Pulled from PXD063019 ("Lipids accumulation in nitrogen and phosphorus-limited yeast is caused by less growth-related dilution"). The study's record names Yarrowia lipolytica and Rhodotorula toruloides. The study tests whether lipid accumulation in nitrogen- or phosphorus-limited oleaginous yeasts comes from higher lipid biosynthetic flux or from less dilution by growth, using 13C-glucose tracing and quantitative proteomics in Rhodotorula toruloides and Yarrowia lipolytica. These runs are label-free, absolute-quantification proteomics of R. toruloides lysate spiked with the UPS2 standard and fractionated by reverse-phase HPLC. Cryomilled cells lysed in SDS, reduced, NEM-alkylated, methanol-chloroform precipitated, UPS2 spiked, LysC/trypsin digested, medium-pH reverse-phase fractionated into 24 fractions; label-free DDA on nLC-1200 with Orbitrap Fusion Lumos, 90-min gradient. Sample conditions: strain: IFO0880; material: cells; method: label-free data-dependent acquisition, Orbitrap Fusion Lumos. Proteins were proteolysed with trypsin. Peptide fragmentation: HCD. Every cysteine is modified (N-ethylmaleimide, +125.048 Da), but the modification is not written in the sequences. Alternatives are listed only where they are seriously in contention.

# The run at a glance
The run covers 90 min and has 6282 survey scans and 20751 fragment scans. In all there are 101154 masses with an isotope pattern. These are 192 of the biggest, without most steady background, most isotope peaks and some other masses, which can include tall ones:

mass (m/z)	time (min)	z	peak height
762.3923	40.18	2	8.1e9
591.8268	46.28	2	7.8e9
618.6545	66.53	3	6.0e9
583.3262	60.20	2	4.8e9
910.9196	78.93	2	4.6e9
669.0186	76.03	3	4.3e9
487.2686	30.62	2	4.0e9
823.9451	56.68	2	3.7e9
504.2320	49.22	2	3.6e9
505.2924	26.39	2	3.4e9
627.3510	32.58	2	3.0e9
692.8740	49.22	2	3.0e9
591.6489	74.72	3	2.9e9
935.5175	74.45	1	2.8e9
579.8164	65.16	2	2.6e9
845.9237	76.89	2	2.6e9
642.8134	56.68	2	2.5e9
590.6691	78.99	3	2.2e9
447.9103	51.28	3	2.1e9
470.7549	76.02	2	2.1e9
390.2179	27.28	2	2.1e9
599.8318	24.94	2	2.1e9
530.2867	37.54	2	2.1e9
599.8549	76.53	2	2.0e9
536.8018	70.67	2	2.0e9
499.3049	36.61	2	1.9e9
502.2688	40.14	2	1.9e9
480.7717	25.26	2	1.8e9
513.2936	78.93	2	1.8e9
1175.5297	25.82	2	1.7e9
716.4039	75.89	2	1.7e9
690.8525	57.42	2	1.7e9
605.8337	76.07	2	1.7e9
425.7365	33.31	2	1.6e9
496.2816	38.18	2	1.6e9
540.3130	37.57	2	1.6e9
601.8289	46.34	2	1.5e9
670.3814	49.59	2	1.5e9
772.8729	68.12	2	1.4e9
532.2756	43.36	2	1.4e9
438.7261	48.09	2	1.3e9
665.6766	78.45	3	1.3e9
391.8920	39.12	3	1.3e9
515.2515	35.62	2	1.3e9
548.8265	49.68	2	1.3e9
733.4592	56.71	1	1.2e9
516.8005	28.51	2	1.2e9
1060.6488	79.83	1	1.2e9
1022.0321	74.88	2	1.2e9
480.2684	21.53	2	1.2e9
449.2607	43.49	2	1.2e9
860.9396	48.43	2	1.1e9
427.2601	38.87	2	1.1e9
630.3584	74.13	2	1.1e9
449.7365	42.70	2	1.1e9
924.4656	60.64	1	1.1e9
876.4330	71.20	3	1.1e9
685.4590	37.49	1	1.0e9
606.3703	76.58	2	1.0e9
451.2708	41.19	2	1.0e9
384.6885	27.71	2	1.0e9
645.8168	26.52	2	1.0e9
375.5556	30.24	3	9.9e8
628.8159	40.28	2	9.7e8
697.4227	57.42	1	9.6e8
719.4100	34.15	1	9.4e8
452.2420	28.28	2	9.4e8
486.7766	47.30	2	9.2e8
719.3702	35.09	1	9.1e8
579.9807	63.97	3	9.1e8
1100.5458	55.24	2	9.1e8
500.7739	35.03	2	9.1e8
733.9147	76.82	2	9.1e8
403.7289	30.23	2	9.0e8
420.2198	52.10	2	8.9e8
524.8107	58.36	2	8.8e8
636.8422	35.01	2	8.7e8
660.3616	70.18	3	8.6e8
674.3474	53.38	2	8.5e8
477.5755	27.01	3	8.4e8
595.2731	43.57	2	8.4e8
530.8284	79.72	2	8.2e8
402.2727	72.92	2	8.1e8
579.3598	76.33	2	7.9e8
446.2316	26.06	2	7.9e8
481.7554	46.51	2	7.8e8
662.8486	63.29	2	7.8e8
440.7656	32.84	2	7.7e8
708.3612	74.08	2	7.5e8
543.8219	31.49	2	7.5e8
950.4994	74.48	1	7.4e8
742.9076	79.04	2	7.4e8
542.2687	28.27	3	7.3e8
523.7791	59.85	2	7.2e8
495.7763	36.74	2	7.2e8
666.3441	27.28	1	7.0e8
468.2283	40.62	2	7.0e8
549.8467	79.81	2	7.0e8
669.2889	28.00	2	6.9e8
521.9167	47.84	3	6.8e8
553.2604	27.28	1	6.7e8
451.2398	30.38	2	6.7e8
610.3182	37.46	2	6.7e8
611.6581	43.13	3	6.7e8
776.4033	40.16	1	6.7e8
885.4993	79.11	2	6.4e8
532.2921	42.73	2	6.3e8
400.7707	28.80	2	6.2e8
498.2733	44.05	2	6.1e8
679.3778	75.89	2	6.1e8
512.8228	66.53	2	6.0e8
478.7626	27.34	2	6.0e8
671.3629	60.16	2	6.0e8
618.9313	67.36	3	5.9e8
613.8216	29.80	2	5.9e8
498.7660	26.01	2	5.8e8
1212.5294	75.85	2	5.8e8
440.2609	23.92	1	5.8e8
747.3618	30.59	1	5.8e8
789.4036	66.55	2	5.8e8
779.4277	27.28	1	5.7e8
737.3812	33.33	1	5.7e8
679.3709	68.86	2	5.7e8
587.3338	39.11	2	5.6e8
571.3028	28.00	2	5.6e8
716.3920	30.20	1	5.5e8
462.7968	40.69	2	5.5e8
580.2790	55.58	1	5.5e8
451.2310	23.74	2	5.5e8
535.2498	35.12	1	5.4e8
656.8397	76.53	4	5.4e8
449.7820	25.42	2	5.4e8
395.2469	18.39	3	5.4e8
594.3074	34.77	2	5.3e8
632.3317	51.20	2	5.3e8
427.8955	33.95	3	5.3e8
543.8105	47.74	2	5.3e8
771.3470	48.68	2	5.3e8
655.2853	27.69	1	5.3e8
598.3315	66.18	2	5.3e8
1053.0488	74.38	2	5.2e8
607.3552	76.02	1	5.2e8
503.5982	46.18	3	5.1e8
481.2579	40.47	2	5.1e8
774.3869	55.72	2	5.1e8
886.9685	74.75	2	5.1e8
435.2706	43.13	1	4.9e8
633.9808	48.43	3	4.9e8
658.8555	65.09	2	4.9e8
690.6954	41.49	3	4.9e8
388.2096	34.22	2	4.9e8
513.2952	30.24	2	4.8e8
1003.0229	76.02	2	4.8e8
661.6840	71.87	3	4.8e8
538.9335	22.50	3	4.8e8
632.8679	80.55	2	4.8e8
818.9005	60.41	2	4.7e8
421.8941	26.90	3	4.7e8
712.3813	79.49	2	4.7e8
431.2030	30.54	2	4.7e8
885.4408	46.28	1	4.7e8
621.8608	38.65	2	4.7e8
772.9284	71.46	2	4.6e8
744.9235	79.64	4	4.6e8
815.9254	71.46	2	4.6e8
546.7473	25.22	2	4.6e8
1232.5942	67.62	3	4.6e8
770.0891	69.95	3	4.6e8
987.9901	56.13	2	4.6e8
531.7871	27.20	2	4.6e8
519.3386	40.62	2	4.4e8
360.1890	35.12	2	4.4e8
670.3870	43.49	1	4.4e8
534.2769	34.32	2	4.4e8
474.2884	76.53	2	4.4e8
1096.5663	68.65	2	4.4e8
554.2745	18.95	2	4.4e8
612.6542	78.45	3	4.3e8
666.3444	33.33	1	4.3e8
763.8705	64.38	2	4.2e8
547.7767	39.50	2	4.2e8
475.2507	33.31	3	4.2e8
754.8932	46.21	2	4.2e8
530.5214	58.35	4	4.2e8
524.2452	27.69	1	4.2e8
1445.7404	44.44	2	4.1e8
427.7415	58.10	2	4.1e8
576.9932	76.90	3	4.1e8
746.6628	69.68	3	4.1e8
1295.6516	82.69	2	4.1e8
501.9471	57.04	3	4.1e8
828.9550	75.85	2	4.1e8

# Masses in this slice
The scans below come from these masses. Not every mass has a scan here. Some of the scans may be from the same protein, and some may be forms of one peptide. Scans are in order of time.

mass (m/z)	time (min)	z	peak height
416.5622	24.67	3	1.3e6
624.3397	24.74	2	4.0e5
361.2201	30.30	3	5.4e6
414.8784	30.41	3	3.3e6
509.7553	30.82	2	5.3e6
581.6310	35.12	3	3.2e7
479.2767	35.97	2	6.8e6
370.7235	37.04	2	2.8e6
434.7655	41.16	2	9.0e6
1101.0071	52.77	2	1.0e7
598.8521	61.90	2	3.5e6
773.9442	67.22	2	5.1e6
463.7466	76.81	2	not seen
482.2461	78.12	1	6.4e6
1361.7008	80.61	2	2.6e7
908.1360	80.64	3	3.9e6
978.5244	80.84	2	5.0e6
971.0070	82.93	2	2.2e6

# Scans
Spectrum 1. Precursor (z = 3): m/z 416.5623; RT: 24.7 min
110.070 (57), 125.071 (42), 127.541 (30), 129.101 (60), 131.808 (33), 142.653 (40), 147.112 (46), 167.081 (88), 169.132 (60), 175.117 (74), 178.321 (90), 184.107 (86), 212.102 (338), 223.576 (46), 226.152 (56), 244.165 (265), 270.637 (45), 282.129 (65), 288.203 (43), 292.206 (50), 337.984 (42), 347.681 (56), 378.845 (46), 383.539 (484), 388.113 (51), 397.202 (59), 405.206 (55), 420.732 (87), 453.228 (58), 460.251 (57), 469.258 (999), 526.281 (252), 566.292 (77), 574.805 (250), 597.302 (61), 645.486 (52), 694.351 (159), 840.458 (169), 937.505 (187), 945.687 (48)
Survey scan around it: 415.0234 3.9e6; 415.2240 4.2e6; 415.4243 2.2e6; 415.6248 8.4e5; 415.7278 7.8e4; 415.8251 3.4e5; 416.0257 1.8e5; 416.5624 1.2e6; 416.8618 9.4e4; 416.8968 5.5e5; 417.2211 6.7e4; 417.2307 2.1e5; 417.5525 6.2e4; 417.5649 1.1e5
Peptide call: VPNPPVRDEPK
Posterior probability: 99%
Protein: BY PROTMAP: gi|472586719|gb|EMS24238.1| regulatory subunit for Cdc7p protein kinase [Rhodosporidium toruloides NP11] gi|647398132|emb|CDR41759.1| RHTO0S06e05710g1_1 [Rhodosporidium toruloides] (FGENESH: predicted gene_3.411, A0A0K3C8N5)
Identified fragments:
129.10 → y1-H2O
147.11 → y1
169.13 → a2
184.11 → internal PN-CO
212.10 → internal PN
244.17 → y2
383.54 → y10+++
420.73 → y7++
460.25 → y8-H2O++
469.26 → y8++
526.28 → y9++
566.29 → y10-NH3++
574.81 → y10++
597.30 → internal PVRDE
694.35 → internal PPVRDE
840.46 → y7
937.51 → y8

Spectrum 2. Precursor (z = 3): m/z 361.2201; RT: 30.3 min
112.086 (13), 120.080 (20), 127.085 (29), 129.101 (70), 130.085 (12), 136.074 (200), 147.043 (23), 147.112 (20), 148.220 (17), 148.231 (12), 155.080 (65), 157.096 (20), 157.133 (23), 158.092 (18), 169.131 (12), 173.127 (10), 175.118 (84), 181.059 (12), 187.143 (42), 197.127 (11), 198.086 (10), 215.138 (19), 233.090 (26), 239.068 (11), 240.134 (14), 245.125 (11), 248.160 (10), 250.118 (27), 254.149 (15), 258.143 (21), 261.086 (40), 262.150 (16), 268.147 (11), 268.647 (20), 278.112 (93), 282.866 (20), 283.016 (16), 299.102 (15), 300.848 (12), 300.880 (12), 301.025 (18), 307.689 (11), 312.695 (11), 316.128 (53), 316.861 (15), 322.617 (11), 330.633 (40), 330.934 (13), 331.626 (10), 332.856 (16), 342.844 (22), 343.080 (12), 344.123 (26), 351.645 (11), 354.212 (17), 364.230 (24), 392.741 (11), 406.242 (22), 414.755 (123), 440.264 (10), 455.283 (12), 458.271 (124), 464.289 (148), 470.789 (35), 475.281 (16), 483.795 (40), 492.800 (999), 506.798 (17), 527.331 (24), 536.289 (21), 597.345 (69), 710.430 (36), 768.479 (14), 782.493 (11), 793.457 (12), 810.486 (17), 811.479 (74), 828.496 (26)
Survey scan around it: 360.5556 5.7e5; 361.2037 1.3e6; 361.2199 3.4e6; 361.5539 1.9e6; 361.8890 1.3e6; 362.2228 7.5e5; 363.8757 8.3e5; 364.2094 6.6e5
Peptide call: PGVTIRPVSR
Posterior probability: 99%
Protein: U3 small nucleolar RNA-associated protein 14 (AAT19DRAFT_14891, A0A2T0A970)
Identified fragments:
112.09 → imm. R-NH3
127.09 → a2
129.10 → internal GV-CO
155.08 → b2
157.10 → internal GV
158.09 → y1-NH3
169.13 → internal PV-CO
175.12 → y1
187.14 → internal TI-CO
197.13 → internal PV
215.14 → internal TI
240.13 → internal GVT-H2O
245.13 → y2-NH3
254.15 → b3
258.14 → internal GVT
262.15 → y2
307.69 → y5++
312.70 → b6++
364.23 → y6++
406.24 → y7-NH3++
414.76 → y7++
440.26 → y4-H2O
455.28 → y8-H2O++
458.27 → y4
464.29 → y8++
483.80 → y9-H2O++
492.80 → y9++
597.35 → y5-NH3
710.43 → y6-NH3
810.49 → y7-H2O
811.48 → y7-NH3
828.50 → y7

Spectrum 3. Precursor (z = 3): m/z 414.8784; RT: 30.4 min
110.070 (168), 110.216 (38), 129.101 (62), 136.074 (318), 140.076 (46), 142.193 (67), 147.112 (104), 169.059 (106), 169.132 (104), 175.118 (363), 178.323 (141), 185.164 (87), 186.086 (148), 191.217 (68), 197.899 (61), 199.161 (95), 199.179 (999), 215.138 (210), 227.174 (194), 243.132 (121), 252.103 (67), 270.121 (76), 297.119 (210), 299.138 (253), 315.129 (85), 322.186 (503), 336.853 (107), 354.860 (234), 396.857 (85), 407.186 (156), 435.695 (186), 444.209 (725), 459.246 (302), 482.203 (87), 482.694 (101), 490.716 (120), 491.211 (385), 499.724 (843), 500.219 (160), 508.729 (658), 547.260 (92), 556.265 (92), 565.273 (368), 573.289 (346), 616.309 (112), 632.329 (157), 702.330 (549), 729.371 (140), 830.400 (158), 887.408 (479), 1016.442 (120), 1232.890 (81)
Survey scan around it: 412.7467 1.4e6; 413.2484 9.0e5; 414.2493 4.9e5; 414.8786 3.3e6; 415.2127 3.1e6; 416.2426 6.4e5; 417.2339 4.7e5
Peptide call: LLEGQENHFR
Posterior probability: 99%
Protein: FGENESH: predicted gene_1.123 protein (FGENESH: predicted gene_1.123, A0A0K3C6I2)
Identified fragments:
110.07 → imm. H
175.12 → y1
186.09 → internal GQ
199.18 → a2
215.14 → internal LE-CO
227.17 → b2
243.13 → internal LE
297.12 → internal EGQ-H2O
315.13 → internal EGQ
322.19 → y2
407.19 → y6-NH3++
435.70 → y7-NH3++
444.21 → y7++
459.25 → y3
499.72 → y8-H2O++
500.22 → y8-NH3++
508.73 → y8++
556.27 → y4-NH3
565.27 → y9++
573.29 → y4
702.33 → y5
887.41 → y7
1016.44 → y8

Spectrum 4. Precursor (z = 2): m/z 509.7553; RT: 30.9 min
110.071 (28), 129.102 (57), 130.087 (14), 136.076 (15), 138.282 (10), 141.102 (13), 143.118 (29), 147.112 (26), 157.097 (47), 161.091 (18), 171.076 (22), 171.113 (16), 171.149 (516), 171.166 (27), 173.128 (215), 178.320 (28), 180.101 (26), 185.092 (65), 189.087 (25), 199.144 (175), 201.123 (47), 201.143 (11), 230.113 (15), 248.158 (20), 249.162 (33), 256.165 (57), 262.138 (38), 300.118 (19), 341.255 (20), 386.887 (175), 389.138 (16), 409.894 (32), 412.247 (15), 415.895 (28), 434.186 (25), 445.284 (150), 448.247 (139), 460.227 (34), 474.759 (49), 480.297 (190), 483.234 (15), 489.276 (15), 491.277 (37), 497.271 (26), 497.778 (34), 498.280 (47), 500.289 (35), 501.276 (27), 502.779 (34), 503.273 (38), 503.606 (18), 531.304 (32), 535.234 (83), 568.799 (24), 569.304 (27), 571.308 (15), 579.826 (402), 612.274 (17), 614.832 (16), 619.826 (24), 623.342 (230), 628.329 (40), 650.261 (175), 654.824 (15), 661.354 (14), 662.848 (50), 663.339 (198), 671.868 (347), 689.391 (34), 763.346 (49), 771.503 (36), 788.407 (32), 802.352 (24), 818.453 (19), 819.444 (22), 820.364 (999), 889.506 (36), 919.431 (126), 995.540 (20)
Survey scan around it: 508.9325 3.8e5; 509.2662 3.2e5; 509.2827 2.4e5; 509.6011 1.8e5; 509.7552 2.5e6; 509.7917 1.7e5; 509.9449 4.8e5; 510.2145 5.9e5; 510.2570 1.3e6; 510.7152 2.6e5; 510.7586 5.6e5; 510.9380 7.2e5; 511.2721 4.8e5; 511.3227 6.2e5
Peptide call: VVGIDTGDDK
Posterior probability: 99%
Protein: alcohol dehydrogenase (RHTO0S_07e09186g, A0A061AZU4)
Identified fragments:
129.10 → y1-H2O
130.09 → y1-NH3
147.11 → y1
171.15 → a2
199.14 → b2
256.17 → b3
262.14 → y2
434.19 → y4
460.23 → y9++
535.23 → y5
650.26 → y6
763.35 → y7
802.35 → y8-H2O
820.36 → y8
919.43 → y9

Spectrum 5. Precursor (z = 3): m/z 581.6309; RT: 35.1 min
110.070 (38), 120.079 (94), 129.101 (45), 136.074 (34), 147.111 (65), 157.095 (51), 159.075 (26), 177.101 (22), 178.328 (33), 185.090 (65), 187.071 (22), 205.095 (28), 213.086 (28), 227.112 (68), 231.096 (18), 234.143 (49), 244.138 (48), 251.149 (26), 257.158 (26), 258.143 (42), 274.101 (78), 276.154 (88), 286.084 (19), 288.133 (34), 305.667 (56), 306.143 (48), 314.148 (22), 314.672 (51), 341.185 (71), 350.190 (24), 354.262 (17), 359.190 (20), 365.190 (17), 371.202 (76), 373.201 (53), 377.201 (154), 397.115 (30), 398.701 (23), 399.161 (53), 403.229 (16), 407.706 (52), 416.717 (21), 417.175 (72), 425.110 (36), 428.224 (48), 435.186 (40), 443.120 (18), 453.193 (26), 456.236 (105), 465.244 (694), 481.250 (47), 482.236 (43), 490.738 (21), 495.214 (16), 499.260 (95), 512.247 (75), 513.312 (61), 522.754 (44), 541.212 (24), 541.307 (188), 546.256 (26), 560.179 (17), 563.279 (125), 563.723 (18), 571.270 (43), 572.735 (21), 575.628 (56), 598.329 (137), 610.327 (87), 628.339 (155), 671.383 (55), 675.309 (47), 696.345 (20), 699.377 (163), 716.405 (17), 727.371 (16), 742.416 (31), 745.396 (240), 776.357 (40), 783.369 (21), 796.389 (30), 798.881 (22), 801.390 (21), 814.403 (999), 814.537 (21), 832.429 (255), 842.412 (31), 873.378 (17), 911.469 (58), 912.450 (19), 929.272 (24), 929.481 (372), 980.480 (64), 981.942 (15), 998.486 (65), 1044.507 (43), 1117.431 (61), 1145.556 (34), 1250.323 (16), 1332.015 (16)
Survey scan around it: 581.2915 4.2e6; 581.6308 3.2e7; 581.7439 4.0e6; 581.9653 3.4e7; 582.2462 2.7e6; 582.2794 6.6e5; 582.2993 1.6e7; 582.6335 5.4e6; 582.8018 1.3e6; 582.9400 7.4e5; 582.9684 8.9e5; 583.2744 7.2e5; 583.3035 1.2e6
Peptide call: SRPSISADPSFVQHSK
Posterior probability: 99%
Protein: BY PROTMAP: gi|472584962|gb|EMS22537.1| Bestrophin/UPF0187 family protein [Rhodosporidium toruloides NP11] gi|647400902|emb|CDR46757.1| RHTO0S13e01112g1_1 [Rhodosporidium toruloides] (FGENESH: predicted gene_16.104, A0A0K3CR88)
Identified fragments:
110.07 → imm. H
120.08 → imm. F
129.10 → y1-H2O
147.11 → y1
157.10 → internal PS-CO
159.08 → internal SA
177.10 → y3-H2O++
185.09 → internal PS
187.07 → internal AD
213.09 → internal DP
227.11 → b2-NH3
234.14 → y2
244.14 → b2
274.10 → internal SAD
305.67 → b6-H2O++
314.67 → b6++
341.19 → b7-H2O++
350.19 → b7++
359.19 → internal SISA
365.19 → internal VQH
371.20 → y3
373.20 → y6++
398.70 → b8-H2O++
407.71 → b8++
416.72 → y7++
428.22 → b4
456.24 → b9++
465.24 → y8++
481.25 → y4-H2O
482.24 → y4-NH3
490.74 → b10-H2O++
499.26 → y4
513.31 → a5
522.75 → y9++
541.31 → b5
571.27 → internal PSISAD
575.63 → precursor-H2O+++
598.33 → y5
610.33 → b6-H2O
628.34 → b6
671.38 → a7
696.35 → internal PSFVQH
699.38 → b7
745.40 → y6
796.39 → b8-H2O
814.40 → b8
832.43 → y7
912.45 → y8-NH3
929.48 → y8
980.48 → b10-H2O
998.49 → b10
1044.51 → y9
1145.56 → b11
Probably mixed in: CGTTYLHNE, 2+, precursor 581.74. Ions: b2 286.08, y3 399.16, y4 512.25, y5 675.31, y6 776.36

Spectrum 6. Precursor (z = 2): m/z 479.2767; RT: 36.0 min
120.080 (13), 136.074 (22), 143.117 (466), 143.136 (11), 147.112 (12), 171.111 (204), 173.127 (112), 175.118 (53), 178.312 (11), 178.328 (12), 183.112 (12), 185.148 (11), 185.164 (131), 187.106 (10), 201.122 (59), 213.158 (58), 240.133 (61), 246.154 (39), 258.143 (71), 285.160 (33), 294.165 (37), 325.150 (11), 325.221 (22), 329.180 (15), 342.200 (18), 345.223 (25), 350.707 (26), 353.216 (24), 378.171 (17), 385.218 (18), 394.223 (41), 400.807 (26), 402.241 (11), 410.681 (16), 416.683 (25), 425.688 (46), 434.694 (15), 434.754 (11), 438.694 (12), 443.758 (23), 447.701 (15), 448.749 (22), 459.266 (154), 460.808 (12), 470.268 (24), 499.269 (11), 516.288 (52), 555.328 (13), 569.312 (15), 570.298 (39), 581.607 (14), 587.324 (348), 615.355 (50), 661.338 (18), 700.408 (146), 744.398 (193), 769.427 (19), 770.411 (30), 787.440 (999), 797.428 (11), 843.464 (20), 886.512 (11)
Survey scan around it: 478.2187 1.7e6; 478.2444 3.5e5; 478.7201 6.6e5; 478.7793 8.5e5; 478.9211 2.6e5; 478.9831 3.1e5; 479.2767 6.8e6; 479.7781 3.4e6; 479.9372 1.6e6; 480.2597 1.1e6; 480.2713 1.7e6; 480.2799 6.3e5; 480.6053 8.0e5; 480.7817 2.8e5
Peptide call: AVSLQNVAR
Posterior probability: 99%
Protein: BY PROTMAP: gi|472586719|gb|EMS24238.1| regulatory subunit for Cdc7p protein kinase [Rhodosporidium toruloides NP11] gi|647398132|emb|CDR41759.1| RHTO0S06e05710g1_1 [Rhodosporidium toruloides] (FGENESH: predicted gene_3.411, A0A0K3C8N5)
Identified fragments:
143.12 → a2
171.11 → b2
173.13 → internal SL-CO
175.12 → y1
183.11 → internal SL-H2O
187.11 → internal VS
201.12 → internal SL
240.13 → b3-H2O
246.15 → y2
258.14 → b3
294.17 → y5++
329.18 → internal SLQ
345.22 → y3
350.71 → y6++
353.22 → b4-H2O
385.22 → y7-H2O++
394.22 → y7++
434.75 → y8-H2O++
443.76 → y8++
459.27 → y4
470.27 → precursor-H2O++
570.30 → y5-NH3
587.32 → y5
700.41 → y6
769.43 → y7-H2O
770.41 → y7-NH3
787.44 → y7
886.51 → y8
Probably mixed in: LVEVNGAVR, 2+, precursor 478.78. Ions: b2 213.16, b3 342.20, y5 516.29, y6 615.36, y7 744.40, y8 843.46

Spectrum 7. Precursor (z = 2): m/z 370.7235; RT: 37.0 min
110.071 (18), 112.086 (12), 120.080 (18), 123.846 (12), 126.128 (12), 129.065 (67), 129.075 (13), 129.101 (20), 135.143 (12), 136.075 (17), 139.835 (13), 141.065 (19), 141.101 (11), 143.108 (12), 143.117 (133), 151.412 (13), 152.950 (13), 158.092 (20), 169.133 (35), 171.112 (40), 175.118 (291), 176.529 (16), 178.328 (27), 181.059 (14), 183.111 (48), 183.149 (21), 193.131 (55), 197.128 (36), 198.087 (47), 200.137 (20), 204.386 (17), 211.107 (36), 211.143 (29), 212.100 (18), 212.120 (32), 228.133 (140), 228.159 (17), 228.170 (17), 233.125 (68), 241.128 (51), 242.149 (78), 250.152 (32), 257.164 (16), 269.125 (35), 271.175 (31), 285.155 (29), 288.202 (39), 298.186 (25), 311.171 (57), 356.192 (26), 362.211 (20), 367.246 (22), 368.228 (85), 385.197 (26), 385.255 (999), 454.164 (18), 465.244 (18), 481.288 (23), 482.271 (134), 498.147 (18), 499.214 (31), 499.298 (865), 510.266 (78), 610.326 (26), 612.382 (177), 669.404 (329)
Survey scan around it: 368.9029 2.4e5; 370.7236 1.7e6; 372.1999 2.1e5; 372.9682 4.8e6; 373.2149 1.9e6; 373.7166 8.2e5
Peptide call: AGLNPLR
Posterior probability: 99%
Protein: BY PROTMAP: gi|472587421|gb|EMS24920.1| DNA helicase [Rhodosporidium toruloides NP11] gi|647401353|emb|CDR47527.1| RHTO0S14e04874g1_1 [Rhodosporidium toruloides] (FGENESH: predicted gene_2.698, A0A0K3C9X3)
Identified fragments:
112.09 → imm. R-NH3
129.07 → b2
143.12 → internal GL-CO
158.09 → y1-NH3
171.11 → internal GL
175.12 → y1
183.15 → internal PL-CO
200.14 → internal LN-CO
211.14 → internal PL
212.10 → internal NP
228.13 → internal LN
242.15 → b3
250.15 → y4++
271.18 → y2-NH3
285.16 → internal GLN
288.20 → y2
356.19 → b4
362.21 → precursor-NH3++
367.25 → y3-H2O
368.23 → y3-NH3
385.26 → y3
481.29 → y4-H2O
482.27 → y4-NH3
499.30 → y4
612.38 → y5
669.40 → y6

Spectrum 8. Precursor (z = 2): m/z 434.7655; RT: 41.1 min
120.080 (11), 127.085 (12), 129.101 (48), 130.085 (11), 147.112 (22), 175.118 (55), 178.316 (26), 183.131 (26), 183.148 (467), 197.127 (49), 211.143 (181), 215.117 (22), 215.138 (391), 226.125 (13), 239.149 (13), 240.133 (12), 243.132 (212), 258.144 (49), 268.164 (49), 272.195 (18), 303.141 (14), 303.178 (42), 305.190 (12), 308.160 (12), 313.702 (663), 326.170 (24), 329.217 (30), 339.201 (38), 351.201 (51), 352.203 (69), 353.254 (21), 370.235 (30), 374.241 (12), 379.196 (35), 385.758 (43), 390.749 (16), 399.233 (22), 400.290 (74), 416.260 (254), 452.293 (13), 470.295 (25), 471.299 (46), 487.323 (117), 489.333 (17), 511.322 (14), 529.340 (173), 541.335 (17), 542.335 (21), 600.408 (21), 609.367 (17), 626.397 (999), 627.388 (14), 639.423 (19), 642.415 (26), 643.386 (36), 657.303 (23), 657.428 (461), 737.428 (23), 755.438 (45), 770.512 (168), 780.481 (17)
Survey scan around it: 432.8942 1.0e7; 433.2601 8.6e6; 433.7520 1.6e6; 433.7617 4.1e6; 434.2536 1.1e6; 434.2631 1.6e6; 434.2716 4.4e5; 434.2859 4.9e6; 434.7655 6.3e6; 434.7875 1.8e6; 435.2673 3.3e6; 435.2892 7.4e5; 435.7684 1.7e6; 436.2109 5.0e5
Peptide call: IEPILQR
Posterior probability: 99%
Protein: BY PROTMAP: gi|472581057|gb|EMS18812.1| ubiquitin-protein ligase Sel1/Ubx2 [Rhodosporidium toruloides NP11] gi|647403173|emb|CDR49331.1| RHTO0S25e01464g1_1 [Rhodosporidium toruloides] (FGENESH: predicted gene_9.370, A0A0K3CJR6)
Identified fragments:
175.12 → y1
183.15 → internal PI-CO
211.14 → internal PI
215.14 → a2
243.13 → b2
303.18 → y2
305.19 → y5-NH3++
313.70 → y5++
399.23 → y3-NH3
416.26 → y3
529.34 → y4
609.37 → y5-NH3
626.40 → y5
737.43 → y6-H2O
755.44 → y6

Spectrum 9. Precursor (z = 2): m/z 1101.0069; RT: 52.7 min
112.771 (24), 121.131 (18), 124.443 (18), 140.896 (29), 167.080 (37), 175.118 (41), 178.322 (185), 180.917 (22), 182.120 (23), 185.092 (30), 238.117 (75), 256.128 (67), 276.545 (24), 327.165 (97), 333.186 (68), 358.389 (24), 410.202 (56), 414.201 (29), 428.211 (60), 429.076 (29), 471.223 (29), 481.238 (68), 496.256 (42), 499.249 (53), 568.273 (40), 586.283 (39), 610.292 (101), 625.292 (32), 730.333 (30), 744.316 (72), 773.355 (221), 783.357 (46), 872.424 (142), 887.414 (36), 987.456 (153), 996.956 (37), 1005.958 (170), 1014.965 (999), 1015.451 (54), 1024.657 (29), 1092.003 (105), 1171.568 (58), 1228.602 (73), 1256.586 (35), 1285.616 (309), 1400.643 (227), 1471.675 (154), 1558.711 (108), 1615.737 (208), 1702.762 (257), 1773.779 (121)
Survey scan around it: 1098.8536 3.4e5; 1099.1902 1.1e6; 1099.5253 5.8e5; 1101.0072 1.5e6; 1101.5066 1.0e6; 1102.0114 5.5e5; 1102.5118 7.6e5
Peptide call: ATPSAASGSADGGALDVYNYSAR
Posterior probability: 99%
Protein: U3 small nucleolar RNA-associated protein 14 (AAT19DRAFT_14891, A0A2T0A970)
Identified fragments:
167.08 → internal PS-H2O
175.12 → y1
185.09 → internal PS
238.12 → internal PSA-H2O
256.13 → internal PSA
327.17 → internal PSAA
333.19 → y3
410.20 → b5-H2O
414.20 → internal PSAAS
428.21 → b5
481.24 → b6-H2O
496.26 → y4
499.25 → b6
568.27 → b7-H2O
586.28 → b7
610.29 → y5
625.29 → b8-H2O
730.33 → b9
773.36 → y6
783.36 → b10-H2O
872.42 → y7
887.41 → y18++
987.46 → y8
1005.96 → y21-H2O++
1014.97 → y21++
1092.00 → precursor-H2O++
1171.57 → y10
1228.60 → y11
1285.62 → y12
1400.64 → y13
1471.68 → y14
1558.71 → y15
1615.74 → y16
1702.76 → y17
1773.78 → y18

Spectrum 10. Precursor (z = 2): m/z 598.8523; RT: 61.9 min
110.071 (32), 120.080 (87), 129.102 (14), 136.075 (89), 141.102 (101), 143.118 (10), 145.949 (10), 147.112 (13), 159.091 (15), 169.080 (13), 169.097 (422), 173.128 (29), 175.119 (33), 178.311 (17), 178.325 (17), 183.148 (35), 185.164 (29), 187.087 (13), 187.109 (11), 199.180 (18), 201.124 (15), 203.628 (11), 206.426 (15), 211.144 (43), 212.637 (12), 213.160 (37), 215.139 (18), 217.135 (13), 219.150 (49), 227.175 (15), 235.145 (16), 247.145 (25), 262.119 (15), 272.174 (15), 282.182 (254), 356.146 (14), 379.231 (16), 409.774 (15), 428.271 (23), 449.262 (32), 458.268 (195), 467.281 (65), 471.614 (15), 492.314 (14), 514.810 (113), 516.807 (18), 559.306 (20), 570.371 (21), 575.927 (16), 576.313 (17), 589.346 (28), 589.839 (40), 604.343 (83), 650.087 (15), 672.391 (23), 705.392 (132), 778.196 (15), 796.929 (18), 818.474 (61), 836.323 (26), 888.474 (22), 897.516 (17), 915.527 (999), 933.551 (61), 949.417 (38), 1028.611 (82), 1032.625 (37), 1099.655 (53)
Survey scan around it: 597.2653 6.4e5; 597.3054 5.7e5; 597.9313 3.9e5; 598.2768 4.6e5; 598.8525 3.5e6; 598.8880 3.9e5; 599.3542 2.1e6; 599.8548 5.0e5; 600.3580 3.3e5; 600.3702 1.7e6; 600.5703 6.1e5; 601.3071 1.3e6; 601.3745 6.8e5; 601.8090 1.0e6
Peptide call: PALPLTGSLTAR
Posterior probability: 99%
Protein: FGENESH: predicted gene_1.123 protein (FGENESH: predicted gene_1.123, A0A0K3C6I2)
Identified fragments:
141.10 → a2
169.10 → b2
173.13 → internal SL-CO
175.12 → y1
183.15 → internal LP-CO
201.12 → internal SL
211.14 → internal LP
215.14 → internal LT
282.18 → b3
379.23 → b4
449.26 → y9-H2O++
458.27 → y9++
492.31 → b5
514.81 → y10++
604.34 → y6
705.39 → y7
818.47 → y8
897.52 → y9-H2O
915.53 → y9
1028.61 → y10
1099.66 → y11

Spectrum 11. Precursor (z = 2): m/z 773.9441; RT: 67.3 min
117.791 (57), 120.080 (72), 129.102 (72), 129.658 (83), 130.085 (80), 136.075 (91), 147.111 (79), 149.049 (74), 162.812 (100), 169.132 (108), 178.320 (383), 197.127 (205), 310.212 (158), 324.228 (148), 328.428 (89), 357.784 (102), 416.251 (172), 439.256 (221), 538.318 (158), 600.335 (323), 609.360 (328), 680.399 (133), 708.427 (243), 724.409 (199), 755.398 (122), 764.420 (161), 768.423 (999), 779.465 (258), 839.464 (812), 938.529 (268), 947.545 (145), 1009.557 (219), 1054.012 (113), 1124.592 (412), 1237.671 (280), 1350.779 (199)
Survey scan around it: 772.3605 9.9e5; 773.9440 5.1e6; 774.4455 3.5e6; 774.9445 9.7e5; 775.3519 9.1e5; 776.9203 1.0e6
Peptide call: VPLLDAVAPAPSPATK
Posterior probability: 99%
Protein: BY PROTMAP: gi|472581057|gb|EMS18812.1| ubiquitin-protein ligase Sel1/Ubx2 [Rhodosporidium toruloides NP11] gi|647403173|emb|CDR49331.1| RHTO0S25e01464g1_1 [Rhodosporidium toruloides] (FGENESH: predicted gene_9.370, A0A0K3CJR6)
Identified fragments:
129.10 → y1-H2O
130.09 → y1-NH3
147.11 → y1
169.13 → a2
197.13 → b2
310.21 → b3
324.23 → internal PLL
416.25 → y4
439.26 → internal PLLD
538.32 → b5
600.34 → y6
609.36 → b6
708.43 → b7
724.41 → y15++
768.42 → y8
779.47 → b8
839.46 → y9
938.53 → y10
947.55 → b10
1009.56 → y11
1124.59 → y12
1237.67 → y13
1350.78 → y14

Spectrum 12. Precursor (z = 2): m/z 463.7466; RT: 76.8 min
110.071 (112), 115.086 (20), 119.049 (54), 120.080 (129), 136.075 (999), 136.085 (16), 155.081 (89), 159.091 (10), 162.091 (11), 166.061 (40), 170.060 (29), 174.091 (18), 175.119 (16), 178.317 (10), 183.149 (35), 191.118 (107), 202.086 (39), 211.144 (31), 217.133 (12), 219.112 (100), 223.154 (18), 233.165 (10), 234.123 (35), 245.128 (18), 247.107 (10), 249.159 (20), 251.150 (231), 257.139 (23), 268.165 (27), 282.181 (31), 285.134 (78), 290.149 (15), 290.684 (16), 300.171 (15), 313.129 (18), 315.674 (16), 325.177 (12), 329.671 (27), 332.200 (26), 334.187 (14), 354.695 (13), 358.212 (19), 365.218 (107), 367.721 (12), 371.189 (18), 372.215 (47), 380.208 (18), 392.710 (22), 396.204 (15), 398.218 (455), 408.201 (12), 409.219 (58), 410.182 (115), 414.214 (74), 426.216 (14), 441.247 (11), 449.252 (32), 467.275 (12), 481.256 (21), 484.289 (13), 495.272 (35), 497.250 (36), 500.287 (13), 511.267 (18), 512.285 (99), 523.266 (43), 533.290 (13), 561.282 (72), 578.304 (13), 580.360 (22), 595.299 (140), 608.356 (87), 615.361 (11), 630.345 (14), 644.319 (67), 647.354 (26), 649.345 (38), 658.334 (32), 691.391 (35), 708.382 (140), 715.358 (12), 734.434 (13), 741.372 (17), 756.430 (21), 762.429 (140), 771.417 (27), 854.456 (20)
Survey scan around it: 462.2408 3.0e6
Peptide call: AFLWFSR
Posterior probability: 25%
Competing matches: something unlisted - 75%
Protein: BY PROTMAP: gi|472581057|gb|EMS18812.1| ubiquitin-protein ligase Sel1/Ubx2 [Rhodosporidium toruloides NP11] gi|647403173|emb|CDR49331.1| RHTO0S25e01464g1_1 [Rhodosporidium toruloides] (FGENESH: predicted gene_9.370, A0A0K3CJR6), if the peptide is right
Identified fragments:
120.08 → imm. F
159.09 → imm. W
175.12 → y1
191.12 → a2
219.11 → b2
332.20 → b3
354.70 → y5++
409.22 → y3
595.30 → y4
708.38 → y5

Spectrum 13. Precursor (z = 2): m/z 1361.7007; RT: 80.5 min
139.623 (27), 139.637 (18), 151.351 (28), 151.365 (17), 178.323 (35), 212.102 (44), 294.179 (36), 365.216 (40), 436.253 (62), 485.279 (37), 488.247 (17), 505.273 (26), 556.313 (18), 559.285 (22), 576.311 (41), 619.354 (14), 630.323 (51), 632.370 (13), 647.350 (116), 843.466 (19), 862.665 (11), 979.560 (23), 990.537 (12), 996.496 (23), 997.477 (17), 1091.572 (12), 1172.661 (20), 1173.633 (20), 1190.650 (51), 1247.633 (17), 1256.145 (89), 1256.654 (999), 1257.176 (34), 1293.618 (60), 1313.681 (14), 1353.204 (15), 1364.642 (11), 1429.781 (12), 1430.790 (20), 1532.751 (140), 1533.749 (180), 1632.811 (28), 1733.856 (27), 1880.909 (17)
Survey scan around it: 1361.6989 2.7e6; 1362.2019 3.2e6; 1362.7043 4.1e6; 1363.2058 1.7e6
Peptide call: PNPPVAAPVFTVPAAPAEGYGYAPVGGR
Posterior probability: 90%
Protein: BY PROTMAP: gi|472582406|gb|EMS20092.1| RNA recognition motif domain containing protein [Rhodosporidium toruloides NP11] gi|647402466|emb|CDR48722.1| RHTO0S19e03246g1_1 [Rhodosporidium toruloides] (FGENESH: predicted gene_13.271, A0A0K3CQ26)
Identified fragments:
212.10 → b2
294.18 → internal PPV
365.22 → internal PPVA
436.25 → internal PPVAA
485.28 → y5
488.25 → b5-NH3
505.27 → b5
556.31 → y6
559.29 → b6-NH3
576.31 → b6
619.35 → a7
630.32 → b7-NH3
647.35 → b7
843.47 → b9
990.54 → b10
996.50 → y10
1091.57 → b11
1173.63 → b12-NH3
1190.65 → b12
1247.63 → y26-NH3++
1256.15 → y26++
1293.62 → y13
1353.20 → precursor-NH3++
1364.64 → y14
1429.78 → b15
1430.79 → b15 isotope
1532.75 → y16
1533.75 → y16 isotope

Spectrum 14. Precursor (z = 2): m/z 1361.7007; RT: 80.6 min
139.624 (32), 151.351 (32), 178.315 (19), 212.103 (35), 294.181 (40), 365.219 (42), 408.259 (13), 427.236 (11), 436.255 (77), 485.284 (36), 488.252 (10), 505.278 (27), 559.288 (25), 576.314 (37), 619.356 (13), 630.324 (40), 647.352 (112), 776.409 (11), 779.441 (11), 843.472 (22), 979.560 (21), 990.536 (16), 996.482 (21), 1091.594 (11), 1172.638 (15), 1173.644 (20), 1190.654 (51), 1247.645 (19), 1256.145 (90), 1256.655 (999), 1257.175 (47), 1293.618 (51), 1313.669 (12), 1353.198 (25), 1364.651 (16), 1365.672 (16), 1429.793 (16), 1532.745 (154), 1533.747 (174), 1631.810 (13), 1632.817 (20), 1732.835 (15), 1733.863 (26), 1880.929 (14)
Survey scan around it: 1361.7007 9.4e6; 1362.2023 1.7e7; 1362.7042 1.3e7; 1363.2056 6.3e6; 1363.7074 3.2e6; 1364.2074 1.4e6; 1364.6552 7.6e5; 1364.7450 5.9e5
Same precursor as scan 13 and at about the same time. The peaks in common include scan 13's b12, b15, y5, y10, y13, y14, y16 and y26++.
Peptide call: PNPPVAAPVFTVPAAPAEGYGYAPVGGR
Posterior probability: 90%
Protein: BY PROTMAP: gi|472582406|gb|EMS20092.1| RNA recognition motif domain containing protein [Rhodosporidium toruloides NP11] gi|647402466|emb|CDR48722.1| RHTO0S19e03246g1_1 [Rhodosporidium toruloides] (FGENESH: predicted gene_13.271, A0A0K3CQ26)
Identified fragments:
212.10 → b2
294.18 → internal PPV
365.22 → internal PPVA
436.26 → internal PPVAA
485.28 → y5
488.25 → b5-NH3
505.28 → b5
559.29 → b6-NH3
576.31 → b6
619.36 → a7
630.32 → b7-NH3
647.35 → b7
776.41 → y8
843.47 → b9
990.54 → b10
996.48 → y10
1091.59 → b11
1172.64 → b12-H2O
1173.64 → b12-NH3
1190.65 → b12
1247.65 → y26-NH3++
1256.15 → y26++
1293.62 → y13
1353.20 → precursor-NH3++
1364.65 → y14
1429.79 → b15
1532.75 → y16
1533.75 → y16 isotope
1631.81 → y17
1632.82 → y17 isotope
1732.84 → y18

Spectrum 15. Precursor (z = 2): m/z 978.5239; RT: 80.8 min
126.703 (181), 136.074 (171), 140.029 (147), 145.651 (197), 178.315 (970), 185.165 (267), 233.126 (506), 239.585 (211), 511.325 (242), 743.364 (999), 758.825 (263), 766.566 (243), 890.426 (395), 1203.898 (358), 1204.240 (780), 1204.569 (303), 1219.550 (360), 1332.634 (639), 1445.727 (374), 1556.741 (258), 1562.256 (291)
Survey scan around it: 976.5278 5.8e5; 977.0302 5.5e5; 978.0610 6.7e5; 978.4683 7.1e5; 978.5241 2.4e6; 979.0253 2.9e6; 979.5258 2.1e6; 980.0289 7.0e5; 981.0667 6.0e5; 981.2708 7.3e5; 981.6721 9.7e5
Peptide call: LVQGLLLEEAFPGQAGEGK
Posterior probability: 90%
Protein: BY PROTMAP: gi|472584611|gb|EMS22197.1| WD repeat protein [Rhodosporidium toruloides NP11] gi|647399282|emb|CDR43849.1| RHTO0S08e06986g1_1 [Rhodosporidium toruloides] (FGENESH: predicted gene_5.542, A0A0K3CIS9)
Identified fragments:
185.17 → a2
511.33 → b5
743.36 → y8
890.43 → y9
1219.55 → y12
1332.63 → y13
1445.73 → y14

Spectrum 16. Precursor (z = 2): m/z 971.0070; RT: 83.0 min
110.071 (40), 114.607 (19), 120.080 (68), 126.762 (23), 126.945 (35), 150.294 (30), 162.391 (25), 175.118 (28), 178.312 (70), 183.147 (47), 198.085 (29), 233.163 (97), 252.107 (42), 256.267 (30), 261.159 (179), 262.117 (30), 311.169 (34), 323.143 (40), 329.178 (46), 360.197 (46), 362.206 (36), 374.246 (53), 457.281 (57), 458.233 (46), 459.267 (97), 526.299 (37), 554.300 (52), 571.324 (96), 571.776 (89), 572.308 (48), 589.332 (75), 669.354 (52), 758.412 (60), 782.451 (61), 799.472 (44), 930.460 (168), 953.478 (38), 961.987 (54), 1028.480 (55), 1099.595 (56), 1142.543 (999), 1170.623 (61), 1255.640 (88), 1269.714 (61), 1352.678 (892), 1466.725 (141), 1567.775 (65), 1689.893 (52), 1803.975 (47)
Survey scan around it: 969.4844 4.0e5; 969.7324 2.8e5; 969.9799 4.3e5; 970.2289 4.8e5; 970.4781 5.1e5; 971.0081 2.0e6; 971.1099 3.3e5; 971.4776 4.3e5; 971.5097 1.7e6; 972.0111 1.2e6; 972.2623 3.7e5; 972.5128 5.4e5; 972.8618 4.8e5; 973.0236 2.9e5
Peptide call: FLLTNPLPDGDLADVGQR
Posterior probability: 99%
Protein: BY PROTMAP: gi|472587421|gb|EMS24920.1| DNA helicase [Rhodosporidium toruloides NP11] gi|647401353|emb|CDR47527.1| RHTO0S14e04874g1_1 [Rhodosporidium toruloides] (FGENESH: predicted gene_2.698, A0A0K3C9X3)
Identified fragments:
120.08 → imm. F
175.12 → y1
233.16 → a2
261.16 → b2
360.20 → y3
374.25 → b3
457.28 → b4-H2O
459.27 → y4
571.32 → b5-H2O
571.78 → y11++
572.31 → b5-NH3
589.33 → b5
669.35 → b6-NH3
758.41 → y7
782.45 → b7-NH3
799.47 → b7
930.46 → y9
961.99 → precursor-H2O++
1028.48 → y10-NH3
1142.54 → y11
1255.64 → y12
1352.68 → y13
1466.73 → y14
1567.78 → y15

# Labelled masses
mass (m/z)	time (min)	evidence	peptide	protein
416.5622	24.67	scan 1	VPNPPVRDEPK	BY PROTMAP: gi|472586719|gb|EMS24238.1| regulatory subunit for Cdc7p protein kinase [Rhodosporidium toruloides NP11] gi|647398132|emb|CDR41759.1| RHTO0S06e05710g1_1 [Rhodosporidium toruloides] (A0A0K3C8N5)
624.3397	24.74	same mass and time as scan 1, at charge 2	VPNPPVRDEPK	BY PROTMAP: gi|472586719|gb|EMS24238.1| regulatory subunit for Cdc7p protein kinase [Rhodosporidium toruloides NP11] gi|647398132|emb|CDR41759.1| RHTO0S06e05710g1_1 [Rhodosporidium toruloides] (A0A0K3C8N5)
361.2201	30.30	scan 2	PGVTIRPVSR	U3 small nucleolar RNA-associated protein 14 (A0A2T0A970)
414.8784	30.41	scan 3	LLEGQENHFR	FGENESH: predicted gene_1.123 protein (A0A0K3C6I2)
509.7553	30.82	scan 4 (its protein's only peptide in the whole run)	VVGIDTGDDK	alcohol dehydrogenase (A0A061AZU4) (rests on one peptide)
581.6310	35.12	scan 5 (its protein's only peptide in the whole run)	SRPSISADPSFVQHSK	BY PROTMAP: gi|472584962|gb|EMS22537.1| Bestrophin/UPF0187 family protein [Rhodosporidium toruloides NP11] gi|647400902|emb|CDR46757.1| RHTO0S13e01112g1_1 [Rhodosporidium toruloides] (A0A0K3CR88) (rests on one peptide)
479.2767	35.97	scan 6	AVSLQNVAR	BY PROTMAP: gi|472586719|gb|EMS24238.1| regulatory subunit for Cdc7p protein kinase [Rhodosporidium toruloides NP11] gi|647398132|emb|CDR41759.1| RHTO0S06e05710g1_1 [Rhodosporidium toruloides] (A0A0K3C8N5)
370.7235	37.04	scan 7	AGLNPLR	BY PROTMAP: gi|472587421|gb|EMS24920.1| DNA helicase [Rhodosporidium toruloides NP11] gi|647401353|emb|CDR47527.1| RHTO0S14e04874g1_1 [Rhodosporidium toruloides] (A0A0K3C9X3)
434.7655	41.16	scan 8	IEPILQR	BY PROTMAP: gi|472581057|gb|EMS18812.1| ubiquitin-protein ligase Sel1/Ubx2 [Rhodosporidium toruloides NP11] gi|647403173|emb|CDR49331.1| RHTO0S25e01464g1_1 [Rhodosporidium toruloides] (A0A0K3CJR6)
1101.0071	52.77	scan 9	ATPSAASGSADGGALDVYNYSAR	U3 small nucleolar RNA-associated protein 14 (A0A2T0A970)
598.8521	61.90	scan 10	PALPLTGSLTAR	FGENESH: predicted gene_1.123 protein (A0A0K3C6I2)
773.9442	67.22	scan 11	VPLLDAVAPAPSPATK	BY PROTMAP: gi|472581057|gb|EMS18812.1| ubiquitin-protein ligase Sel1/Ubx2 [Rhodosporidium toruloides NP11] gi|647403173|emb|CDR49331.1| RHTO0S25e01464g1_1 [Rhodosporidium toruloides] (A0A0K3CJR6)
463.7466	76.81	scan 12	AFLWFSR (only a guess)	BY PROTMAP: gi|472581057|gb|EMS18812.1| ubiquitin-protein ligase Sel1/Ubx2 [Rhodosporidium toruloides NP11] gi|647403173|emb|CDR49331.1| RHTO0S25e01464g1_1 [Rhodosporidium toruloides] (A0A0K3CJR6), if the peptide is right
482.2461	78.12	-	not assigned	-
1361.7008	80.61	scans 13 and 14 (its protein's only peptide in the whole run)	PNPPVAAPVFTVPAAPAEGYGYAPVGGR	BY PROTMAP: gi|472582406|gb|EMS20092.1| RNA recognition motif domain containing protein [Rhodosporidium toruloides NP11] gi|647402466|emb|CDR48722.1| RHTO0S19e03246g1_1 [Rhodosporidium toruloides] (A0A0K3CQ26) (rests on one peptide)
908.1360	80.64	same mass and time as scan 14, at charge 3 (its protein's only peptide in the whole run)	PNPPVAAPVFTVPAAPAEGYGYAPVGGR	BY PROTMAP: gi|472582406|gb|EMS20092.1| RNA recognition motif domain containing protein [Rhodosporidium toruloides NP11] gi|647402466|emb|CDR48722.1| RHTO0S19e03246g1_1 [Rhodosporidium toruloides] (A0A0K3CQ26) (rests on one peptide)
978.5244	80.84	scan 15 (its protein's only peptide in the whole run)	LVQGLLLEEAFPGQAGEGK	BY PROTMAP: gi|472584611|gb|EMS22197.1| WD repeat protein [Rhodosporidium toruloides NP11] gi|647399282|emb|CDR43849.1| RHTO0S08e06986g1_1 [Rhodosporidium toruloides] (A0A0K3CIS9) (rests on one peptide)
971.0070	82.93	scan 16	FLLTNPLPDGDLADVGQR	BY PROTMAP: gi|472587421|gb|EMS24920.1| DNA helicase [Rhodosporidium toruloides NP11] gi|647401353|emb|CDR47527.1| RHTO0S14e04874g1_1 [Rhodosporidium toruloides] (A0A0K3C9X3)

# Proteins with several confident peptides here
- Scans 1 and 6: 2 peptides of BY PROTMAP: gi|472586719|gb|EMS24238.1| regulatory subunit for Cdc7p protein kinase [Rhodosporidium toruloides NP11] gi|647398132|emb|CDR41759.1| RHTO0S06e05710g1_1 [Rhodosporidium toruloides] (FGENESH: predicted gene_3.411, A0A0K3C8N5). These scans cover residues 446-454 and 580-590 of its 719 residues.
- Scans 2 and 9: 2 peptides of U3 small nucleolar RNA-associated protein 14 (AAT19DRAFT_14891, A0A2T0A970). These scans cover residues 40-62 and 1073-1082 of its 1084 residues.
- Scans 3 and 10: 2 peptides of FGENESH: predicted gene_1.123 protein (FGENESH: predicted gene_1.123, A0A0K3C6I2). These scans cover residues 2-13 and 524-533 of its 569 residues.
- Scans 7 and 16: 2 peptides of BY PROTMAP: gi|472587421|gb|EMS24920.1| DNA helicase [Rhodosporidium toruloides NP11] gi|647401353|emb|CDR47527.1| RHTO0S14e04874g1_1 [Rhodosporidium toruloides] (FGENESH: predicted gene_2.698, A0A0K3C9X3). These scans cover residues 666-672 and 899-916 of its 1157 residues.
- Scans 8 and 11: 2 peptides of BY PROTMAP: gi|472581057|gb|EMS18812.1| ubiquitin-protein ligase Sel1/Ubx2 [Rhodosporidium toruloides NP11] gi|647403173|emb|CDR49331.1| RHTO0S25e01464g1_1 [Rhodosporidium toruloides] (FGENESH: predicted gene_9.370, A0A0K3CJR6). These scans cover residues 127-133 and 737-752 of its 1080 residues. Scan 12 may belong here too.